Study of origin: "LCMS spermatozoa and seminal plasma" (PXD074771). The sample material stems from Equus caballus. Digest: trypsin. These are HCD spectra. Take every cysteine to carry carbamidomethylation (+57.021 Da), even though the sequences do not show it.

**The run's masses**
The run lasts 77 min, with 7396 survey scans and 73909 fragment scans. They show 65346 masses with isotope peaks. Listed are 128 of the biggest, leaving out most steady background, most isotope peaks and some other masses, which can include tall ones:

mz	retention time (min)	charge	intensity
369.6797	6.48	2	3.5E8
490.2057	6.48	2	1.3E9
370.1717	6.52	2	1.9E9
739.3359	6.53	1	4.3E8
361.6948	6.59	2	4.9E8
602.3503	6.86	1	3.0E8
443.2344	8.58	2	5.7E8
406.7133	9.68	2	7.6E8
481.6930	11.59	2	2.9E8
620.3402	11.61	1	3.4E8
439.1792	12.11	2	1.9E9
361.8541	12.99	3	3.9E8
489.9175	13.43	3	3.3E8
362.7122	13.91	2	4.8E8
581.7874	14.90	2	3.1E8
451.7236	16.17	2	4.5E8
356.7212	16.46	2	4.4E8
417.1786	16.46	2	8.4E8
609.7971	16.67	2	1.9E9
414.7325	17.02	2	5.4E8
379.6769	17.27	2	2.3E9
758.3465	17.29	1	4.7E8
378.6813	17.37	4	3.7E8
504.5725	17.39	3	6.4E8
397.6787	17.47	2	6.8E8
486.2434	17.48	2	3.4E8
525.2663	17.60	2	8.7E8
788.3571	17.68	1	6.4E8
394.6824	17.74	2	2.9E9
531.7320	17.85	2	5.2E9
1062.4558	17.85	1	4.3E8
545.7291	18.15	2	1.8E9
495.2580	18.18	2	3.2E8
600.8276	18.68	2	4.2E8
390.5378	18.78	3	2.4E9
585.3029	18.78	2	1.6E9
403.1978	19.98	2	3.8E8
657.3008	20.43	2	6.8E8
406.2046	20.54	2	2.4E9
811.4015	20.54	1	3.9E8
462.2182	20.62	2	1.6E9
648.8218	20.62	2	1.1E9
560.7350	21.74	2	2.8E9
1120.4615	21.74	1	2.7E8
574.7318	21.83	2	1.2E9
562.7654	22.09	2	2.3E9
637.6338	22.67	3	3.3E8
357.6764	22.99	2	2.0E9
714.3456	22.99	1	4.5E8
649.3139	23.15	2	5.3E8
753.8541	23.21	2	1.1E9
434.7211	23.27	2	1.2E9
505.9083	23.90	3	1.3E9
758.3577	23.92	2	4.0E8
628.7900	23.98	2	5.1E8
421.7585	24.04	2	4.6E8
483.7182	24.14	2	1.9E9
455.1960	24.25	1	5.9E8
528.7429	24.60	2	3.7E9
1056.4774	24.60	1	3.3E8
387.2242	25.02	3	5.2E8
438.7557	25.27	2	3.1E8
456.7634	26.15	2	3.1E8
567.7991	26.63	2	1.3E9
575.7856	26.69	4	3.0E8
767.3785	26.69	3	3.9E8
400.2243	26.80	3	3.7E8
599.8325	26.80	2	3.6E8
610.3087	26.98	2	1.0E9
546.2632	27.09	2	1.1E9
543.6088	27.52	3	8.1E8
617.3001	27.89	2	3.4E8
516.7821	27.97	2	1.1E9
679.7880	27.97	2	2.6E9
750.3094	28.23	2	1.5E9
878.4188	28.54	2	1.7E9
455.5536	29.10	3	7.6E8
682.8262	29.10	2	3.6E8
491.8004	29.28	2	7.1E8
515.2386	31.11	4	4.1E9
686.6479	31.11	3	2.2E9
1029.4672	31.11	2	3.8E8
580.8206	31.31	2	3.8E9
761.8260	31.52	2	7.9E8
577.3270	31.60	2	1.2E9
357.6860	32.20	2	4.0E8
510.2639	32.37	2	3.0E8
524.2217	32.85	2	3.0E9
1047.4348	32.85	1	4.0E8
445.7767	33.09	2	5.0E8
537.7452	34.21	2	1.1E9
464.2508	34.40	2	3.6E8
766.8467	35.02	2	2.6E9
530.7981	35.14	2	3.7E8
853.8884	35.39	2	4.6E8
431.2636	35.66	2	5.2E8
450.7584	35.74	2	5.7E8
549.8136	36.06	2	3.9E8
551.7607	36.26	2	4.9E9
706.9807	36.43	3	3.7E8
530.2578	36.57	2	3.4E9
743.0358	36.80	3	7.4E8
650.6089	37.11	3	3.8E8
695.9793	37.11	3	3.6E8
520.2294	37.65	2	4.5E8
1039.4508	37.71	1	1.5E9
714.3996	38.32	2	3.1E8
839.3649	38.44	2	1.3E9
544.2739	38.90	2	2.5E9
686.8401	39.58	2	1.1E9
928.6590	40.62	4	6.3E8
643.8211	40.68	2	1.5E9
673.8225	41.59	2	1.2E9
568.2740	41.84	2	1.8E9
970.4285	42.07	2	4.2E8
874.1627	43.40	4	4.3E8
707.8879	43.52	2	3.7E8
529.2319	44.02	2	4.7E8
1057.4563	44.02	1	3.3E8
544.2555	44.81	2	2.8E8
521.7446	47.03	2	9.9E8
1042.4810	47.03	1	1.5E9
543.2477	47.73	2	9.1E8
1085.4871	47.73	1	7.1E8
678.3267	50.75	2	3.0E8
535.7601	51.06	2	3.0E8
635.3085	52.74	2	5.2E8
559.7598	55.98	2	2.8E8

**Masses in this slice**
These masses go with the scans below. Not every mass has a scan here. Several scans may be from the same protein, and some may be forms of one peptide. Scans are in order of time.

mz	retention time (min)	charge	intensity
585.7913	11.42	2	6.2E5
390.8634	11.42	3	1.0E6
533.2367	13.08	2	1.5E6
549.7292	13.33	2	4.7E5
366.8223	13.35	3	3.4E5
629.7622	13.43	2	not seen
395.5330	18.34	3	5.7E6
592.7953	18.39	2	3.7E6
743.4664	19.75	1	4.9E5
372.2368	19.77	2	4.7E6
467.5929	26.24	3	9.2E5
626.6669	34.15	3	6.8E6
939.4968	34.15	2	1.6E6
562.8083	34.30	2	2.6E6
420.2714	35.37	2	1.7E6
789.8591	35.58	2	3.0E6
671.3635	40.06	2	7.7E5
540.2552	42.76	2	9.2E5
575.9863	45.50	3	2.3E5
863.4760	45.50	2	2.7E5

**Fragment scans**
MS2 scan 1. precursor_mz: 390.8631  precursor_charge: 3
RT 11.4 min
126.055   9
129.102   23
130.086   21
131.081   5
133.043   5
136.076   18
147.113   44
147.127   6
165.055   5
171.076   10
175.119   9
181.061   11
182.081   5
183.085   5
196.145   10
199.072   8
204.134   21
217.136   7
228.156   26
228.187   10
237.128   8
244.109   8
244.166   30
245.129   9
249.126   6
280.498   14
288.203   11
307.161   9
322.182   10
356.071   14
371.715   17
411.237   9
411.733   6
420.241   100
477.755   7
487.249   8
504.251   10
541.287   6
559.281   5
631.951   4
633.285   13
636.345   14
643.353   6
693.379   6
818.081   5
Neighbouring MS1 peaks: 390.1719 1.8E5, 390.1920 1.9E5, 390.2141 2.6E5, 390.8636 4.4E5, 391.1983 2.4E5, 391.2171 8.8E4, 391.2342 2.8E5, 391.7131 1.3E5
Rank 1: ESDPVRGPEGK, very strong, 99%
Protein: Serine peptidase inhibitor Kazal type 5 (SPINK5, F6W1Z1)
Matched peaks: 420.241 -> y8++, 147.113 -> y1, 129.102 -> y1-H2O, 130.086 -> y1-NH3, 204.134 -> y2, 371.715 -> y7++, 636.345 -> internal-PVRGPE, 280.498 -> y8+++, 322.182 -> y6++, 411.237 -> y8-H2O++, 487.249 -> y5, 199.072 -> b2-H2O, 477.755 -> y9++, 643.353 -> y6

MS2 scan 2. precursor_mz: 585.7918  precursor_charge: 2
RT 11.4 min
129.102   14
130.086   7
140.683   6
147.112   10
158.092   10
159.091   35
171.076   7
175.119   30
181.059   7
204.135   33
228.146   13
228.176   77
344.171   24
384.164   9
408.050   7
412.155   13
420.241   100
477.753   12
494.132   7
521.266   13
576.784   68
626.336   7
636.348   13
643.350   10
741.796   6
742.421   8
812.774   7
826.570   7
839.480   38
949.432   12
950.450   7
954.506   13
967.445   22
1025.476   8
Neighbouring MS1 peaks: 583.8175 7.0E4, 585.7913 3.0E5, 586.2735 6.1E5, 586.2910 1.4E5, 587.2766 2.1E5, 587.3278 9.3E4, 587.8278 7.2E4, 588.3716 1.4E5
The same neutral mass as scan 1, at another charge and at about the same time. Shared peaks include scan 1's y1, y2, y6, y8++ and y9++.
Rank 1: ESDPVRGPEGK, very strong, 99%
Protein: Serine peptidase inhibitor Kazal type 5 (SPINK5, F6W1Z1)
Matched peaks: 420.241 -> y8++, 576.784 -> parent-H2O++, 839.480 -> y8, 204.135 -> y2, 967.445 -> b9, 129.102 -> y1-H2O, 636.348 -> internal-PVRGPE, 954.506 -> y9, 521.266 -> y10++, 949.432 -> b9-H2O, 477.753 -> y9++, 147.112 -> y1, 643.350 -> y6, 742.421 -> y7, 130.086 -> y1-NH3, 626.336 -> y6-NH3

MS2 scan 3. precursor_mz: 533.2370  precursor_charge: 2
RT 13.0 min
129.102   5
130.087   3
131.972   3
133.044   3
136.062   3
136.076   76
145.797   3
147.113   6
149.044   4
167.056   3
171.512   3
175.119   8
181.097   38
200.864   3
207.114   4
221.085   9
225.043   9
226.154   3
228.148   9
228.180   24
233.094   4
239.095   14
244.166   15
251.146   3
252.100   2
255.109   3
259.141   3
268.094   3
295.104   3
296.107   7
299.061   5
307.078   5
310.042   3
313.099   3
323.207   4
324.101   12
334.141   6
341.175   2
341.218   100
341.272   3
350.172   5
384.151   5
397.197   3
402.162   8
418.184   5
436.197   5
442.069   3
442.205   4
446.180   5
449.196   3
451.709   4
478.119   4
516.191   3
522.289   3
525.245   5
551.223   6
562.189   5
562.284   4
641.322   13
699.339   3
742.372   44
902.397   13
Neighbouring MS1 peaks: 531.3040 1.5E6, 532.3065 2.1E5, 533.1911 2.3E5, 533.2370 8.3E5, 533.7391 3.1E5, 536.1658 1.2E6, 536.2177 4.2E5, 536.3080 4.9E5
Rank 1: YCTGQDPPK, very strong, 99%
Protein: Fibronectin type-II domain-containing protein (LOC106781464, A0A5F5PWY7)
Matched peaks: 341.218 -> y3, 136.076 -> imm Y, 742.372 -> y7, 244.166 -> y2, 641.322 -> y6, 902.397 -> y8, 324.101 -> b2, 402.162 -> internal-TGQD, 296.107 -> a2, 147.113 -> y1, 129.102 -> y1-H2O, 323.207 -> y3-H2O, 451.709 -> y8++, 130.087 -> y1-NH3, 226.154 -> y2-H2O, 133.044 -> imm C(cam)

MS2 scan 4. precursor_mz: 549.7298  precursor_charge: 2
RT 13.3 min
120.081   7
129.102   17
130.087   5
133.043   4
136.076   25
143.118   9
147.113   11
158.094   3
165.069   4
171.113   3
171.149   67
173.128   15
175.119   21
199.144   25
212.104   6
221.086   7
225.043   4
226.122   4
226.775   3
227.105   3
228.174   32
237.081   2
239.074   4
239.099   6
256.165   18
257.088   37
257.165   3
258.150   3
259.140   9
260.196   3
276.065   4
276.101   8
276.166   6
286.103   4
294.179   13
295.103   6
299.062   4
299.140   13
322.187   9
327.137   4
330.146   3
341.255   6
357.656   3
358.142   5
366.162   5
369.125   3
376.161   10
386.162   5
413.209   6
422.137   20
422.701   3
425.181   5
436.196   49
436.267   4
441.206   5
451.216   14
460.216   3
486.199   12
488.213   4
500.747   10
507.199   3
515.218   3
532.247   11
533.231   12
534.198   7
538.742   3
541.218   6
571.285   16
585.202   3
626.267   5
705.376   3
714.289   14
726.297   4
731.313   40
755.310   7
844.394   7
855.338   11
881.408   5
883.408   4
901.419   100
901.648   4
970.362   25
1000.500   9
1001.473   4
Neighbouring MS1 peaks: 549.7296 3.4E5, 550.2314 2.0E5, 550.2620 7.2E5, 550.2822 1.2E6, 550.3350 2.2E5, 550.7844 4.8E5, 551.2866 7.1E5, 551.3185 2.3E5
Rank 1: KDECDEFR, strong, 90%
Protein: Serine peptidase inhibitor Kazal type 5 (SPINK5, F6W1Z1)
Matched peaks: 970.362 -> y7, 175.119 -> y1, 855.338 -> y6, 322.187 -> y2, 120.081 -> imm F, 541.218 -> parent-NH3++, 133.043 -> imm C(cam), 726.297 -> y5, 226.122 -> b2-H2O, 158.094 -> y1-NH3, 227.105 -> b2-NH3

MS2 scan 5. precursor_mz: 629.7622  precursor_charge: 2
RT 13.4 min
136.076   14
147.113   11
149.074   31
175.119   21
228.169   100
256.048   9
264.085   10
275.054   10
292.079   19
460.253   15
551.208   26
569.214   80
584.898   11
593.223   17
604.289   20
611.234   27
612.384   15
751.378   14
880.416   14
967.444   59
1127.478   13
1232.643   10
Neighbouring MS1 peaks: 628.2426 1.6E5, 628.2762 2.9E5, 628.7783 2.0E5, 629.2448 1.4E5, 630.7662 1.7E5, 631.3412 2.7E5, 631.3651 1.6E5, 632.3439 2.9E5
Rank 1: MCSEYQNQAK, very strong, 99%
Protein: Serine peptidase inhibitor Kazal type 5 (SPINK5, F6W1Z1)
Matched peaks: 967.444 -> y8, 292.079 -> b2, 460.253 -> y4, 136.076 -> imm Y, 880.416 -> y7, 751.378 -> y6, 1127.478 -> y9, 147.113 -> y1, 264.085 -> a2

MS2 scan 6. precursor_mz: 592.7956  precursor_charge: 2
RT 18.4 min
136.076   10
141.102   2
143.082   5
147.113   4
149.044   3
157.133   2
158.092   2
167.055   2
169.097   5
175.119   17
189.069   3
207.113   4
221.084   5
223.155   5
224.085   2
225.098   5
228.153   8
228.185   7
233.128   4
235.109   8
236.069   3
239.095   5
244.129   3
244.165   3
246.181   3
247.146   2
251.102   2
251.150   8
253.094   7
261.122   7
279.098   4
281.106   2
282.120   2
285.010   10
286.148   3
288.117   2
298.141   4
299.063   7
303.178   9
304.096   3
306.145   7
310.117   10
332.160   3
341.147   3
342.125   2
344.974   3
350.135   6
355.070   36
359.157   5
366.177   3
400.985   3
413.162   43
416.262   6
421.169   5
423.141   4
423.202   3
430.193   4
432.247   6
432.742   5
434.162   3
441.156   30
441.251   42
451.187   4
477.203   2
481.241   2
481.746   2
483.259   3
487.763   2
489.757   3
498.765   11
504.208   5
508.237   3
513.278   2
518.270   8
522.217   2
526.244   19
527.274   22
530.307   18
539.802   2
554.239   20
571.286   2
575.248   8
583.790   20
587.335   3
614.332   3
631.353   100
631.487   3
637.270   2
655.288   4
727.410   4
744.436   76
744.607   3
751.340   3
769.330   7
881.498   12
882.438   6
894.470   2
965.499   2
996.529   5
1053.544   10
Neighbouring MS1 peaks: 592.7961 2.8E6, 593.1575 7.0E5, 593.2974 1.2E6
Rank 1: MGDHLTNIQR, very strong, 99%
Protein: Ferritin light chain (FTL, P02791)
Matched peaks: 631.353 -> y5, 744.436 -> y6, 413.162 -> a4, 441.251 -> y7++, 441.156 -> b4, 527.274 -> y9++, 583.790 -> parent-H2O++, 554.239 -> b5, 526.244 -> a5, 530.307 -> y4, 175.119 -> y1, 881.498 -> y7, 498.765 -> y8++, 1053.544 -> y9, 310.117 -> internal-GDH, 303.178 -> y2, 251.150 -> internal-HL, 518.270 -> y9-H2O++, 769.330 -> b7, 253.094 -> internal-DH, 432.247 -> y7-H2O++, 416.262 -> y3, 223.155 -> internal-HL-CO, 432.742 -> y7-NH3++, 996.529 -> y8, 225.098 -> internal-DH-CO, 655.288 -> b6, 423.141 -> b4-H2O, 727.410 -> y6-NH3, 489.757 -> y8-H2O++, 614.332 -> y5-NH3, 286.148 -> y2-NH3, 189.069 -> b2, 423.202 -> internal-GDHL, 304.096 -> b3, 366.177 -> internal-DHL, 637.270 -> b6-H2O, 513.278 -> y4-NH3, 158.092 -> y1-NH3

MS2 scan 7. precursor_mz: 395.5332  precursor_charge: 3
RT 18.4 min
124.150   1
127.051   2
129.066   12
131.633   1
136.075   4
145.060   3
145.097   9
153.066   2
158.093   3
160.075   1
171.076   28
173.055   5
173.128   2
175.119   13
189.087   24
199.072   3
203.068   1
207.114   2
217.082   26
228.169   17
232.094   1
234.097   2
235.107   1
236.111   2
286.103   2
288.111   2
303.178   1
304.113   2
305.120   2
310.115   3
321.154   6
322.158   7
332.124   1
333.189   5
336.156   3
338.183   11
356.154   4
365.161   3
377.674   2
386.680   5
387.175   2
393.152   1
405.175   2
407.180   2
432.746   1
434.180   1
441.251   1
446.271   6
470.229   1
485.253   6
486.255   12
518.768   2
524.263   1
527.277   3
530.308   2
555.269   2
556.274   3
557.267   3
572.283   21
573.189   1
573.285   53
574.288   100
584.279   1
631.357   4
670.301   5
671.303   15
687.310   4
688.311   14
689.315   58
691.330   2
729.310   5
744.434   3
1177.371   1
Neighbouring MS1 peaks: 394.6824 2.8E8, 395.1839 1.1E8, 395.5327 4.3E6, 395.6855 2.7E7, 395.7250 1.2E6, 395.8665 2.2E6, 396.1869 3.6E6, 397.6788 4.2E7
Same neutral mass as scan 6, at another charge and at about the same time. Recurring here: that scan's y1, y2, y4, y5, y6, y7++ and y9++.
Rank 1: MGDHLTNIQR, strong, 90%
Protein: Ferritin light chain (FTL, P02791)
Matched peaks: 175.119 -> y1, 631.357 -> y5, 527.277 -> y9++, 158.093 -> y1-NH3, 744.434 -> y6, 530.308 -> y4, 518.768 -> y9-NH3++, 303.178 -> y2, 441.251 -> y7++

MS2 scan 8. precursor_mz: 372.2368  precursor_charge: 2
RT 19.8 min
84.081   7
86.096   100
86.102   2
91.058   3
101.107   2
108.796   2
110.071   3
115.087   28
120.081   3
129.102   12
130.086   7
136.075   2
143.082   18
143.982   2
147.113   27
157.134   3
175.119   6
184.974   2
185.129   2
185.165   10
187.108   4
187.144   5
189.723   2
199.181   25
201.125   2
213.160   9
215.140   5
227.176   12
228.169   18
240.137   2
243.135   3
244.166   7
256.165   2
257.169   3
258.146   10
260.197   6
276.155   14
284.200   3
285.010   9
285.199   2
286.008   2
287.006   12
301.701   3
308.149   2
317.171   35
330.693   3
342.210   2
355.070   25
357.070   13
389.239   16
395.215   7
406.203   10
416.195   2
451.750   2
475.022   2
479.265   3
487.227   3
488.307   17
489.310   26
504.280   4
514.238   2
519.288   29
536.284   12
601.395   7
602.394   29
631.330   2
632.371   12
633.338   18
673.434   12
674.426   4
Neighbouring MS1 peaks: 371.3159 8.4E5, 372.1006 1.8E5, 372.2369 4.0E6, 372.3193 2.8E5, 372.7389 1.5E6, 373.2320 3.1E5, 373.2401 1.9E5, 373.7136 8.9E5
Rank 1: AAIVLEK, strong, 95%
Protein: Ferritin light chain (FTL, P02791)
Matched peaks: 86.096 -> imm L/I, 115.087 -> a2, 147.113 -> y1, 143.082 -> b2, 228.169 -> a3, 488.307 -> y4, 389.239 -> y3, 276.155 -> y2, 129.102 -> y1-H2O, 258.146 -> y2-H2O, 130.086 -> y1-NH3, 84.081 -> imm K-NH3, 601.395 -> y5, 101.107 -> imm K, 256.165 -> b3

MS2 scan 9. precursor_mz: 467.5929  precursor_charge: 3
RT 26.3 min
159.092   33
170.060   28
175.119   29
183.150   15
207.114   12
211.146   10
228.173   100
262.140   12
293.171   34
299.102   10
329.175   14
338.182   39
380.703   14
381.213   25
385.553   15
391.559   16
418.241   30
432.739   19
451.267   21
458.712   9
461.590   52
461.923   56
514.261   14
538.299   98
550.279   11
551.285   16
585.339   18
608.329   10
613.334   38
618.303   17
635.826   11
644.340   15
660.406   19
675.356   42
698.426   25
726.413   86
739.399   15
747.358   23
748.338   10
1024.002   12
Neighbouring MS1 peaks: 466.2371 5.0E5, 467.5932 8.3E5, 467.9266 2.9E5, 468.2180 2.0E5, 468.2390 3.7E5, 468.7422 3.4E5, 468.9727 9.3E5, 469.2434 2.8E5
Rank 1: IDREVLHSYLR, very strong, 99%
Protein: Mitochondrial-processing peptidase subunit alpha (PMPCA, A0A9L0SL90)
Matched peaks: 538.299 -> y4, 726.413 -> b6, 461.923 -> parent-H2O+++ 13C, 461.590 -> parent-H2O+++, 675.356 -> y5, 338.182 -> y5++, 613.334 -> b5, 175.119 -> y1, 451.267 -> y3, 585.339 -> a5, 391.559 -> y9+++, 644.340 -> y10++, 329.175 -> y5-H2O++, 514.261 -> b4, 635.826 -> y10-NH3++

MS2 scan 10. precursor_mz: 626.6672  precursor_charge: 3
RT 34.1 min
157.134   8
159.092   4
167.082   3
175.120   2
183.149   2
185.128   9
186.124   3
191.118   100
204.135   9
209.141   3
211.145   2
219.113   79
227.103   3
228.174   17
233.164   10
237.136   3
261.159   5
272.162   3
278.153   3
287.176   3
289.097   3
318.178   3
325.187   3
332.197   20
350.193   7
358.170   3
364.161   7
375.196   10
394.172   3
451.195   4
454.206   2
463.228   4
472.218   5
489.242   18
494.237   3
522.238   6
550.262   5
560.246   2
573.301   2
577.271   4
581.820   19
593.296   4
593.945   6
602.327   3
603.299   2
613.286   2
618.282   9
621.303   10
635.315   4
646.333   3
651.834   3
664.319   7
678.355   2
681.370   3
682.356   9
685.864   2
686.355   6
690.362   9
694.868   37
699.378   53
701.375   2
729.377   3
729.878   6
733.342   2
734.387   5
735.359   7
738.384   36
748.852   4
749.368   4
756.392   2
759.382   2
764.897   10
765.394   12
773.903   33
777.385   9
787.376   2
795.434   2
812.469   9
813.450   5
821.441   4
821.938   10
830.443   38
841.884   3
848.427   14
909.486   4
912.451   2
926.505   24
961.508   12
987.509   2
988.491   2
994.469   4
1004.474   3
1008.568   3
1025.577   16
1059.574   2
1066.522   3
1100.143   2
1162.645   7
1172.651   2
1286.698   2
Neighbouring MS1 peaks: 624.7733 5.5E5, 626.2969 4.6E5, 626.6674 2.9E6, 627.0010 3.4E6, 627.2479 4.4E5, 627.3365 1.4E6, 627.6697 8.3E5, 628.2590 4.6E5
Rank 1: AFLASPEHVNLPINGNGK, very strong, 99%
Protein: Glutathione S-transferase (LOC100053249, F6VSN2)
Matched peaks: 191.118 -> a2, 219.113 -> b2, 699.378 -> y7, 830.443 -> y16++, 694.868 -> y13++, 738.384 -> y14++, 773.903 -> y15++, 926.505 -> y9, 332.197 -> b3, 581.820 -> y11++, 489.242 -> y5, 1025.577 -> y10, 765.394 -> y15-NH3++, 821.938 -> y16-NH3++, 375.196 -> y4, 233.164 -> internal-FL-CO, 764.897 -> y15-H2O++, 185.128 -> internal-LA, 204.135 -> y2, 682.356 -> y7-NH3, 690.362 -> internal-PEHVNL, 812.469 -> y8, 157.134 -> internal-LA-CO, 364.161 -> internal-PEH, 350.193 -> y7++, 686.355 -> y13-NH3++, 729.878 -> y14-NH3++, 472.218 -> y5-NH3, 261.159 -> internal-FL, 821.441 -> y16-H2O++, 909.486 -> y9-NH3, 463.228 -> internal-PEHV, 451.195 -> internal-SPEH, 577.271 -> internal-PEHVN, 602.327 -> y6, 186.124 -> y2-H2O, 318.178 -> y3, 358.170 -> y4-NH3, 227.103 -> internal-PE, 237.136 -> internal-HV, 272.162 -> internal-LAS, 729.377 -> y14-H2O++, 325.187 -> internal-NLP, 209.141 -> internal-HV-CO, 685.864 -> y13-H2O++, 795.434 -> y8-NH3, 183.149 -> internal-LP-CO, 211.145 -> internal-LP, 573.301 -> y11-NH3++

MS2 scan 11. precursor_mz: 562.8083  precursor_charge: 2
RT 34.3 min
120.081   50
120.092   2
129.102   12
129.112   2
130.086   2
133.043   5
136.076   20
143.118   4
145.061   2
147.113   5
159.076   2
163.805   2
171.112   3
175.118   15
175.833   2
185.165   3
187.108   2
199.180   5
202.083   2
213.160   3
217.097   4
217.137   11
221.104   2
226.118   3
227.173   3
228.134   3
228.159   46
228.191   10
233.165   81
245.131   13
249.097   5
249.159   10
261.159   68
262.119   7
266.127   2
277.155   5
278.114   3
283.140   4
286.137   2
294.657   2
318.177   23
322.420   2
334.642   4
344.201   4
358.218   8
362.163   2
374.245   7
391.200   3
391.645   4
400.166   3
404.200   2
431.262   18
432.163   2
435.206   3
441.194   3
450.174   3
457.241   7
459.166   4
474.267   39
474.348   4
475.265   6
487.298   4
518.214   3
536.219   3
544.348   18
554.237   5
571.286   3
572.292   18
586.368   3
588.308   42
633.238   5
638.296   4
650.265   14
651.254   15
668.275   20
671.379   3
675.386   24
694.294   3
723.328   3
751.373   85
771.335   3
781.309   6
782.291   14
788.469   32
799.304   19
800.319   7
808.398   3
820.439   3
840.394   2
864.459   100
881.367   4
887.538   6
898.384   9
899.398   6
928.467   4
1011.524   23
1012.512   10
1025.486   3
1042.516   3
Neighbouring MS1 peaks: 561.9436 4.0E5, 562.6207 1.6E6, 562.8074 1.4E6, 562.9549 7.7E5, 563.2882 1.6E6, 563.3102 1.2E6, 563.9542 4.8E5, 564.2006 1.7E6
Rank 1: LFLYNPTTR, very strong, 99%
Protein: Sodium/potassium-transporting ATPase subunit beta (A0A9R1SC67)
Matched peaks: 864.459 -> y7, 751.373 -> y6, 233.165 -> a2, 261.159 -> b2, 120.081 -> imm F, 588.308 -> y5, 474.267 -> y4, 1011.524 -> y8, 136.076 -> imm Y, 175.118 -> y1, 249.159 -> internal-LY-CO, 457.241 -> y4-NH3, 374.245 -> b3, 277.155 -> internal-LY, 571.286 -> y5-NH3, 391.200 -> internal-LYN, 278.114 -> internal-YN, 294.657 -> y5++, 129.112 -> imm R

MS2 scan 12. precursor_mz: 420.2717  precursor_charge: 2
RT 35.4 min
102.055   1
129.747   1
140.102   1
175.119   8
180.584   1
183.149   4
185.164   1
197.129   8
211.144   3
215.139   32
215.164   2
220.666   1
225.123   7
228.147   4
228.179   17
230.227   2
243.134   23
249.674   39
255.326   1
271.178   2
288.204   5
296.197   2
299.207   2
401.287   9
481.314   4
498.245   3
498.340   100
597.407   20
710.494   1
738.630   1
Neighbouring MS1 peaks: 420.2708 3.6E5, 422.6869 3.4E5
Rank 1: ELVPLLR, very strong, 99%
Protein: Alpha-N-acetylglucosaminidase (NAGLU, F6V812)
Matched peaks: 498.340 -> y4, 249.674 -> y4++, 215.139 -> a2, 243.134 -> b2, 597.407 -> y5, 401.287 -> y3, 175.119 -> y1, 197.129 -> internal-VP, 225.123 -> b2-H2O, 288.204 -> y2, 183.149 -> internal-PL-CO, 481.314 -> y4-NH3, 211.144 -> internal-PL, 271.178 -> y2-NH3, 299.207 -> y5++, 710.494 -> y6, 102.055 -> a1

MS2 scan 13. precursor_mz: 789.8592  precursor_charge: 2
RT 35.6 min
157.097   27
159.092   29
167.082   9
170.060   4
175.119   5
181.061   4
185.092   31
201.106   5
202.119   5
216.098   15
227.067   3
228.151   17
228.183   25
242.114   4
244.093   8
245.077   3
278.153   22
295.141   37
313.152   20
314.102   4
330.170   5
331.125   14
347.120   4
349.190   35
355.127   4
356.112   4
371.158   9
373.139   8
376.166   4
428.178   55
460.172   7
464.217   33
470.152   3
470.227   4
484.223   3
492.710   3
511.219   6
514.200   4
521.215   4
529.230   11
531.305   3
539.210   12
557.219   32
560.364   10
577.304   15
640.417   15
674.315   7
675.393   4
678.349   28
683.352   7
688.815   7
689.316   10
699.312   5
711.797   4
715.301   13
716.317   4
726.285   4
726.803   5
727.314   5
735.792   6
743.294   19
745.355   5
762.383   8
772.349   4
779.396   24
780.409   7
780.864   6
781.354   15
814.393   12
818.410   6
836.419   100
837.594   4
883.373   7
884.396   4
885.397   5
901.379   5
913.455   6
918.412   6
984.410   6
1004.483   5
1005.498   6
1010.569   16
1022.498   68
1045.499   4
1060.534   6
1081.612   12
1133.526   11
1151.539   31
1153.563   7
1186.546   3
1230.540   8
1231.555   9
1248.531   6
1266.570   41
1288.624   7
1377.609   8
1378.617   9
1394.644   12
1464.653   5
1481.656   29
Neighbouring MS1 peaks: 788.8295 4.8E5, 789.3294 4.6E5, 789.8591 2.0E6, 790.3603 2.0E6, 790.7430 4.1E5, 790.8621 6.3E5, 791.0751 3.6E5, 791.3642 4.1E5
Rank 1: PSQDEWGTTLDAMK, very strong, 99%
Protein: Ferritin light chain (FTL, P02791)
Matched peaks: 836.419 -> y8, 1022.498 -> y9, 428.178 -> b4, 1266.570 -> y11, 295.141 -> b3-H2O, 349.190 -> y3, 464.217 -> y4, 557.219 -> b5, 1151.539 -> y10, 185.092 -> b2, 159.092 -> imm W, 1481.656 -> y13, 678.349 -> y6, 157.097 -> a2, 779.396 -> y7, 278.153 -> y2, 313.152 -> b3, 743.294 -> b6, 216.098 -> internal-SQ, 781.354 -> parent-NH3++, 577.304 -> y5, 331.125 -> internal-SQD, 715.301 -> a6, 539.210 -> b5-H2O, 1133.526 -> y10-H2O, 689.316 -> y12-H2O++ 13C, 1378.617 -> y12-NH3 13C, 167.082 -> b2-H2O, 373.139 -> internal-QDE, 1230.540 -> b11, 244.093 -> internal-QD, 1377.609 -> y12-NH3, 688.815 -> y12-H2O++, 984.410 -> b9-H2O, 818.410 -> y8-H2O, 1004.483 -> y9-H2O, 355.127 -> internal-QDE-H2O, 227.067 -> internal-DE-H2O, 245.077 -> internal-DE

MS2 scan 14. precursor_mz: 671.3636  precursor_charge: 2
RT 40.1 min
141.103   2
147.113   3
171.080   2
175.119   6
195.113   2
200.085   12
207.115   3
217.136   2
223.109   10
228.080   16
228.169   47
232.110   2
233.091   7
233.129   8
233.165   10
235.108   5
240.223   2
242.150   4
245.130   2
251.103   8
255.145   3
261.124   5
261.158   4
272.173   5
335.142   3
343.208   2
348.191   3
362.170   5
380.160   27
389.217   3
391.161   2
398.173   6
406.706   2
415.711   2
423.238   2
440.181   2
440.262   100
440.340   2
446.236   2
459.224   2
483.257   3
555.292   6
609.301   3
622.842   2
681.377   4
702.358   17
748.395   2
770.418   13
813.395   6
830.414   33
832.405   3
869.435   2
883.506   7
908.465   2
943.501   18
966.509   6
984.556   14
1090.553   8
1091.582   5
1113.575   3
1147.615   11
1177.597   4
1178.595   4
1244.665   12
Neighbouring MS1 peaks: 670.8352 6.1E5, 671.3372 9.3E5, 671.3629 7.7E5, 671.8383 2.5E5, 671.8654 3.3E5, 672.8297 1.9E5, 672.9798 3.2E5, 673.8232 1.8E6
Rank 1: PPYTIVYFSVR, strong, 90%
Protein: Glutathione S-transferase (LOC100053249, F6VSN2)
Matched peaks: 984.556 -> y8, 770.418 -> y6, 1244.665 -> y10, 1147.615 -> y9, 883.506 -> y7, 175.119 -> y1, 622.842 -> y10++, 195.113 -> b2, 343.208 -> y3-H2O, 459.224 -> b4

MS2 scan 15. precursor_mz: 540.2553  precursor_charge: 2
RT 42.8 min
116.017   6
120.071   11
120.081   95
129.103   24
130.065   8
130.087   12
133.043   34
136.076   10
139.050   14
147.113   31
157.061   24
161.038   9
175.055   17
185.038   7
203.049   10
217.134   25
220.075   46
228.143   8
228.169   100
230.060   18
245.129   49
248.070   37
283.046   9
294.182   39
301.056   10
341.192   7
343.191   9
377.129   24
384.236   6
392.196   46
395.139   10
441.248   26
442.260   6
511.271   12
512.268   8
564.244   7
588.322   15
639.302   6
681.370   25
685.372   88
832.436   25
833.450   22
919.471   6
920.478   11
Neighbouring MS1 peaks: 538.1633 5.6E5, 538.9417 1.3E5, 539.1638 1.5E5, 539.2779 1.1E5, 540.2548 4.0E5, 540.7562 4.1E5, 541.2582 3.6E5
Rank 1: CSFPFFFK, very strong, 99%
Protein: Fibronectin type-II domain-containing protein (LOC106781464, A0A5F5PWY7)
Matched peaks: 120.081 -> imm F, 685.372 -> y5, 245.129 -> internal-FP, 392.196 -> internal-FPF, 220.075 -> a2, 294.182 -> y2, 248.070 -> b2, 133.043 -> a1, 147.113 -> y1, 441.248 -> y3, 832.436 -> y6, 217.134 -> internal-FP-CO, 377.129 -> b3-H2O, 129.103 -> y1-H2O, 230.060 -> b2-H2O, 588.322 -> y4, 130.087 -> y1-NH3, 395.139 -> b3, 343.191 -> y5++, 919.471 -> y7

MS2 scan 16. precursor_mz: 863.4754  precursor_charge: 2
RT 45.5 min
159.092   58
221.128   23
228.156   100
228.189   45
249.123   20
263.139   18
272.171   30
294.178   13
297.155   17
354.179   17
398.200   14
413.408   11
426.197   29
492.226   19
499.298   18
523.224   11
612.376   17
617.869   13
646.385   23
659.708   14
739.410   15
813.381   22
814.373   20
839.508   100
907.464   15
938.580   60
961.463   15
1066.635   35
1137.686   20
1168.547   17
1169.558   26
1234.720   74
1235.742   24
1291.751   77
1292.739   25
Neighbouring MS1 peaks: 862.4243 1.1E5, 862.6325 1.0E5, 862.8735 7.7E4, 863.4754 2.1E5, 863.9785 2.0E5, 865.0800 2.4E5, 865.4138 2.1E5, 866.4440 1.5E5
Rank 1: TFWGPAQVGAVLGAVPR, very strong, 99%
Protein: Alpha-N-acetylglucosaminidase (NAGLU, F6V812)
Matched peaks: 839.508 -> y9, 1291.751 -> y14, 1234.720 -> y13, 938.580 -> y10, 159.092 -> imm W, 1066.635 -> y11, 272.171 -> y2, 646.385 -> y14++, 221.128 -> a2, 249.123 -> b2, 1137.686 -> y12, 492.226 -> b4, 499.298 -> y5, 612.376 -> y6, 297.155 -> internal-PAQ, 354.179 -> internal-GPAQ, 739.410 -> y15++, 617.869 -> y13++

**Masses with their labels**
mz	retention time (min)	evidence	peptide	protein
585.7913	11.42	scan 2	ESDPVRGPEGK	SPINK5
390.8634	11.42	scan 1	ESDPVRGPEGK	SPINK5
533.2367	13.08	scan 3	YCTGQDPPK	Fibronectin type-II domain-containing protein (A0A5F5PWY7)
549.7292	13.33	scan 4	KDECDEFR	SPINK5
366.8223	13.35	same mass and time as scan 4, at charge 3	KDECDEFR	SPINK5
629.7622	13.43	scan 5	MCSEYQNQAK	SPINK5
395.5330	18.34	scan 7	MGDHLTNIQR	FTL
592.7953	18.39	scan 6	MGDHLTNIQR	FTL
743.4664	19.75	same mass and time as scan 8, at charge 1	AAIVLEK	FTL
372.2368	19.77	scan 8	AAIVLEK	FTL
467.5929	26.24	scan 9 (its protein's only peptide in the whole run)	IDREVLHSYLR	PMPCA (rests on one peptide)
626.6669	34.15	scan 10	AFLASPEHVNLPINGNGK	Glutathione S-transferase (F6VSN2)
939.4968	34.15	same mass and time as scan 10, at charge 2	AFLASPEHVNLPINGNGK	Glutathione S-transferase (F6VSN2)
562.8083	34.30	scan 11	LFLYNPTTR	Sodium/potassium-transporting ATPase subunit beta (A0A9R1SC67)
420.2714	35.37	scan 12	ELVPLLR	NAGLU
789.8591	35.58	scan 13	PSQDEWGTTLDAMK	FTL
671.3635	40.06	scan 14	PPYTIVYFSVR	Glutathione S-transferase (F6VSN2)
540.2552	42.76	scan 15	CSFPFFFK	Fibronectin type-II domain-containing protein (A0A5F5PWY7)
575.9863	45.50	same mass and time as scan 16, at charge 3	TFWGPAQVGAVLGAVPR	NAGLU
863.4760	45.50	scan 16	TFWGPAQVGAVLGAVPR	NAGLU

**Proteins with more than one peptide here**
- Scans 1, 2, 4 and 5: 3 peptides of Serine peptidase inhibitor Kazal type 5 (SPINK5, F6W1Z1). These scans cover residues 231-240, 707-714 and 727-737 of its 994 residues.
- Scans 3 and 15: 2 peptides of Fibronectin type-II domain-containing protein (LOC106781464, A0A5F5PWY7). These scans cover residues 73-89 of its 128 residues.
- Scans 6, 7, 8 and 13: 3 peptides of Ferritin light chain (FTL, P02791). These scans cover residues 85-105 and 145-154 of its 175 residues.
- Scans 10 and 14: 2 peptides of Glutathione S-transferase (LOC100053249, F6VSN2). These scans cover residues 12-22 and 202-219 of its 220 residues.
- Scans 12 and 16: 2 peptides of Alpha-N-acetylglucosaminidase (NAGLU, F6V812). These scans cover residues 360-376 and 588-594 of its 751 residues.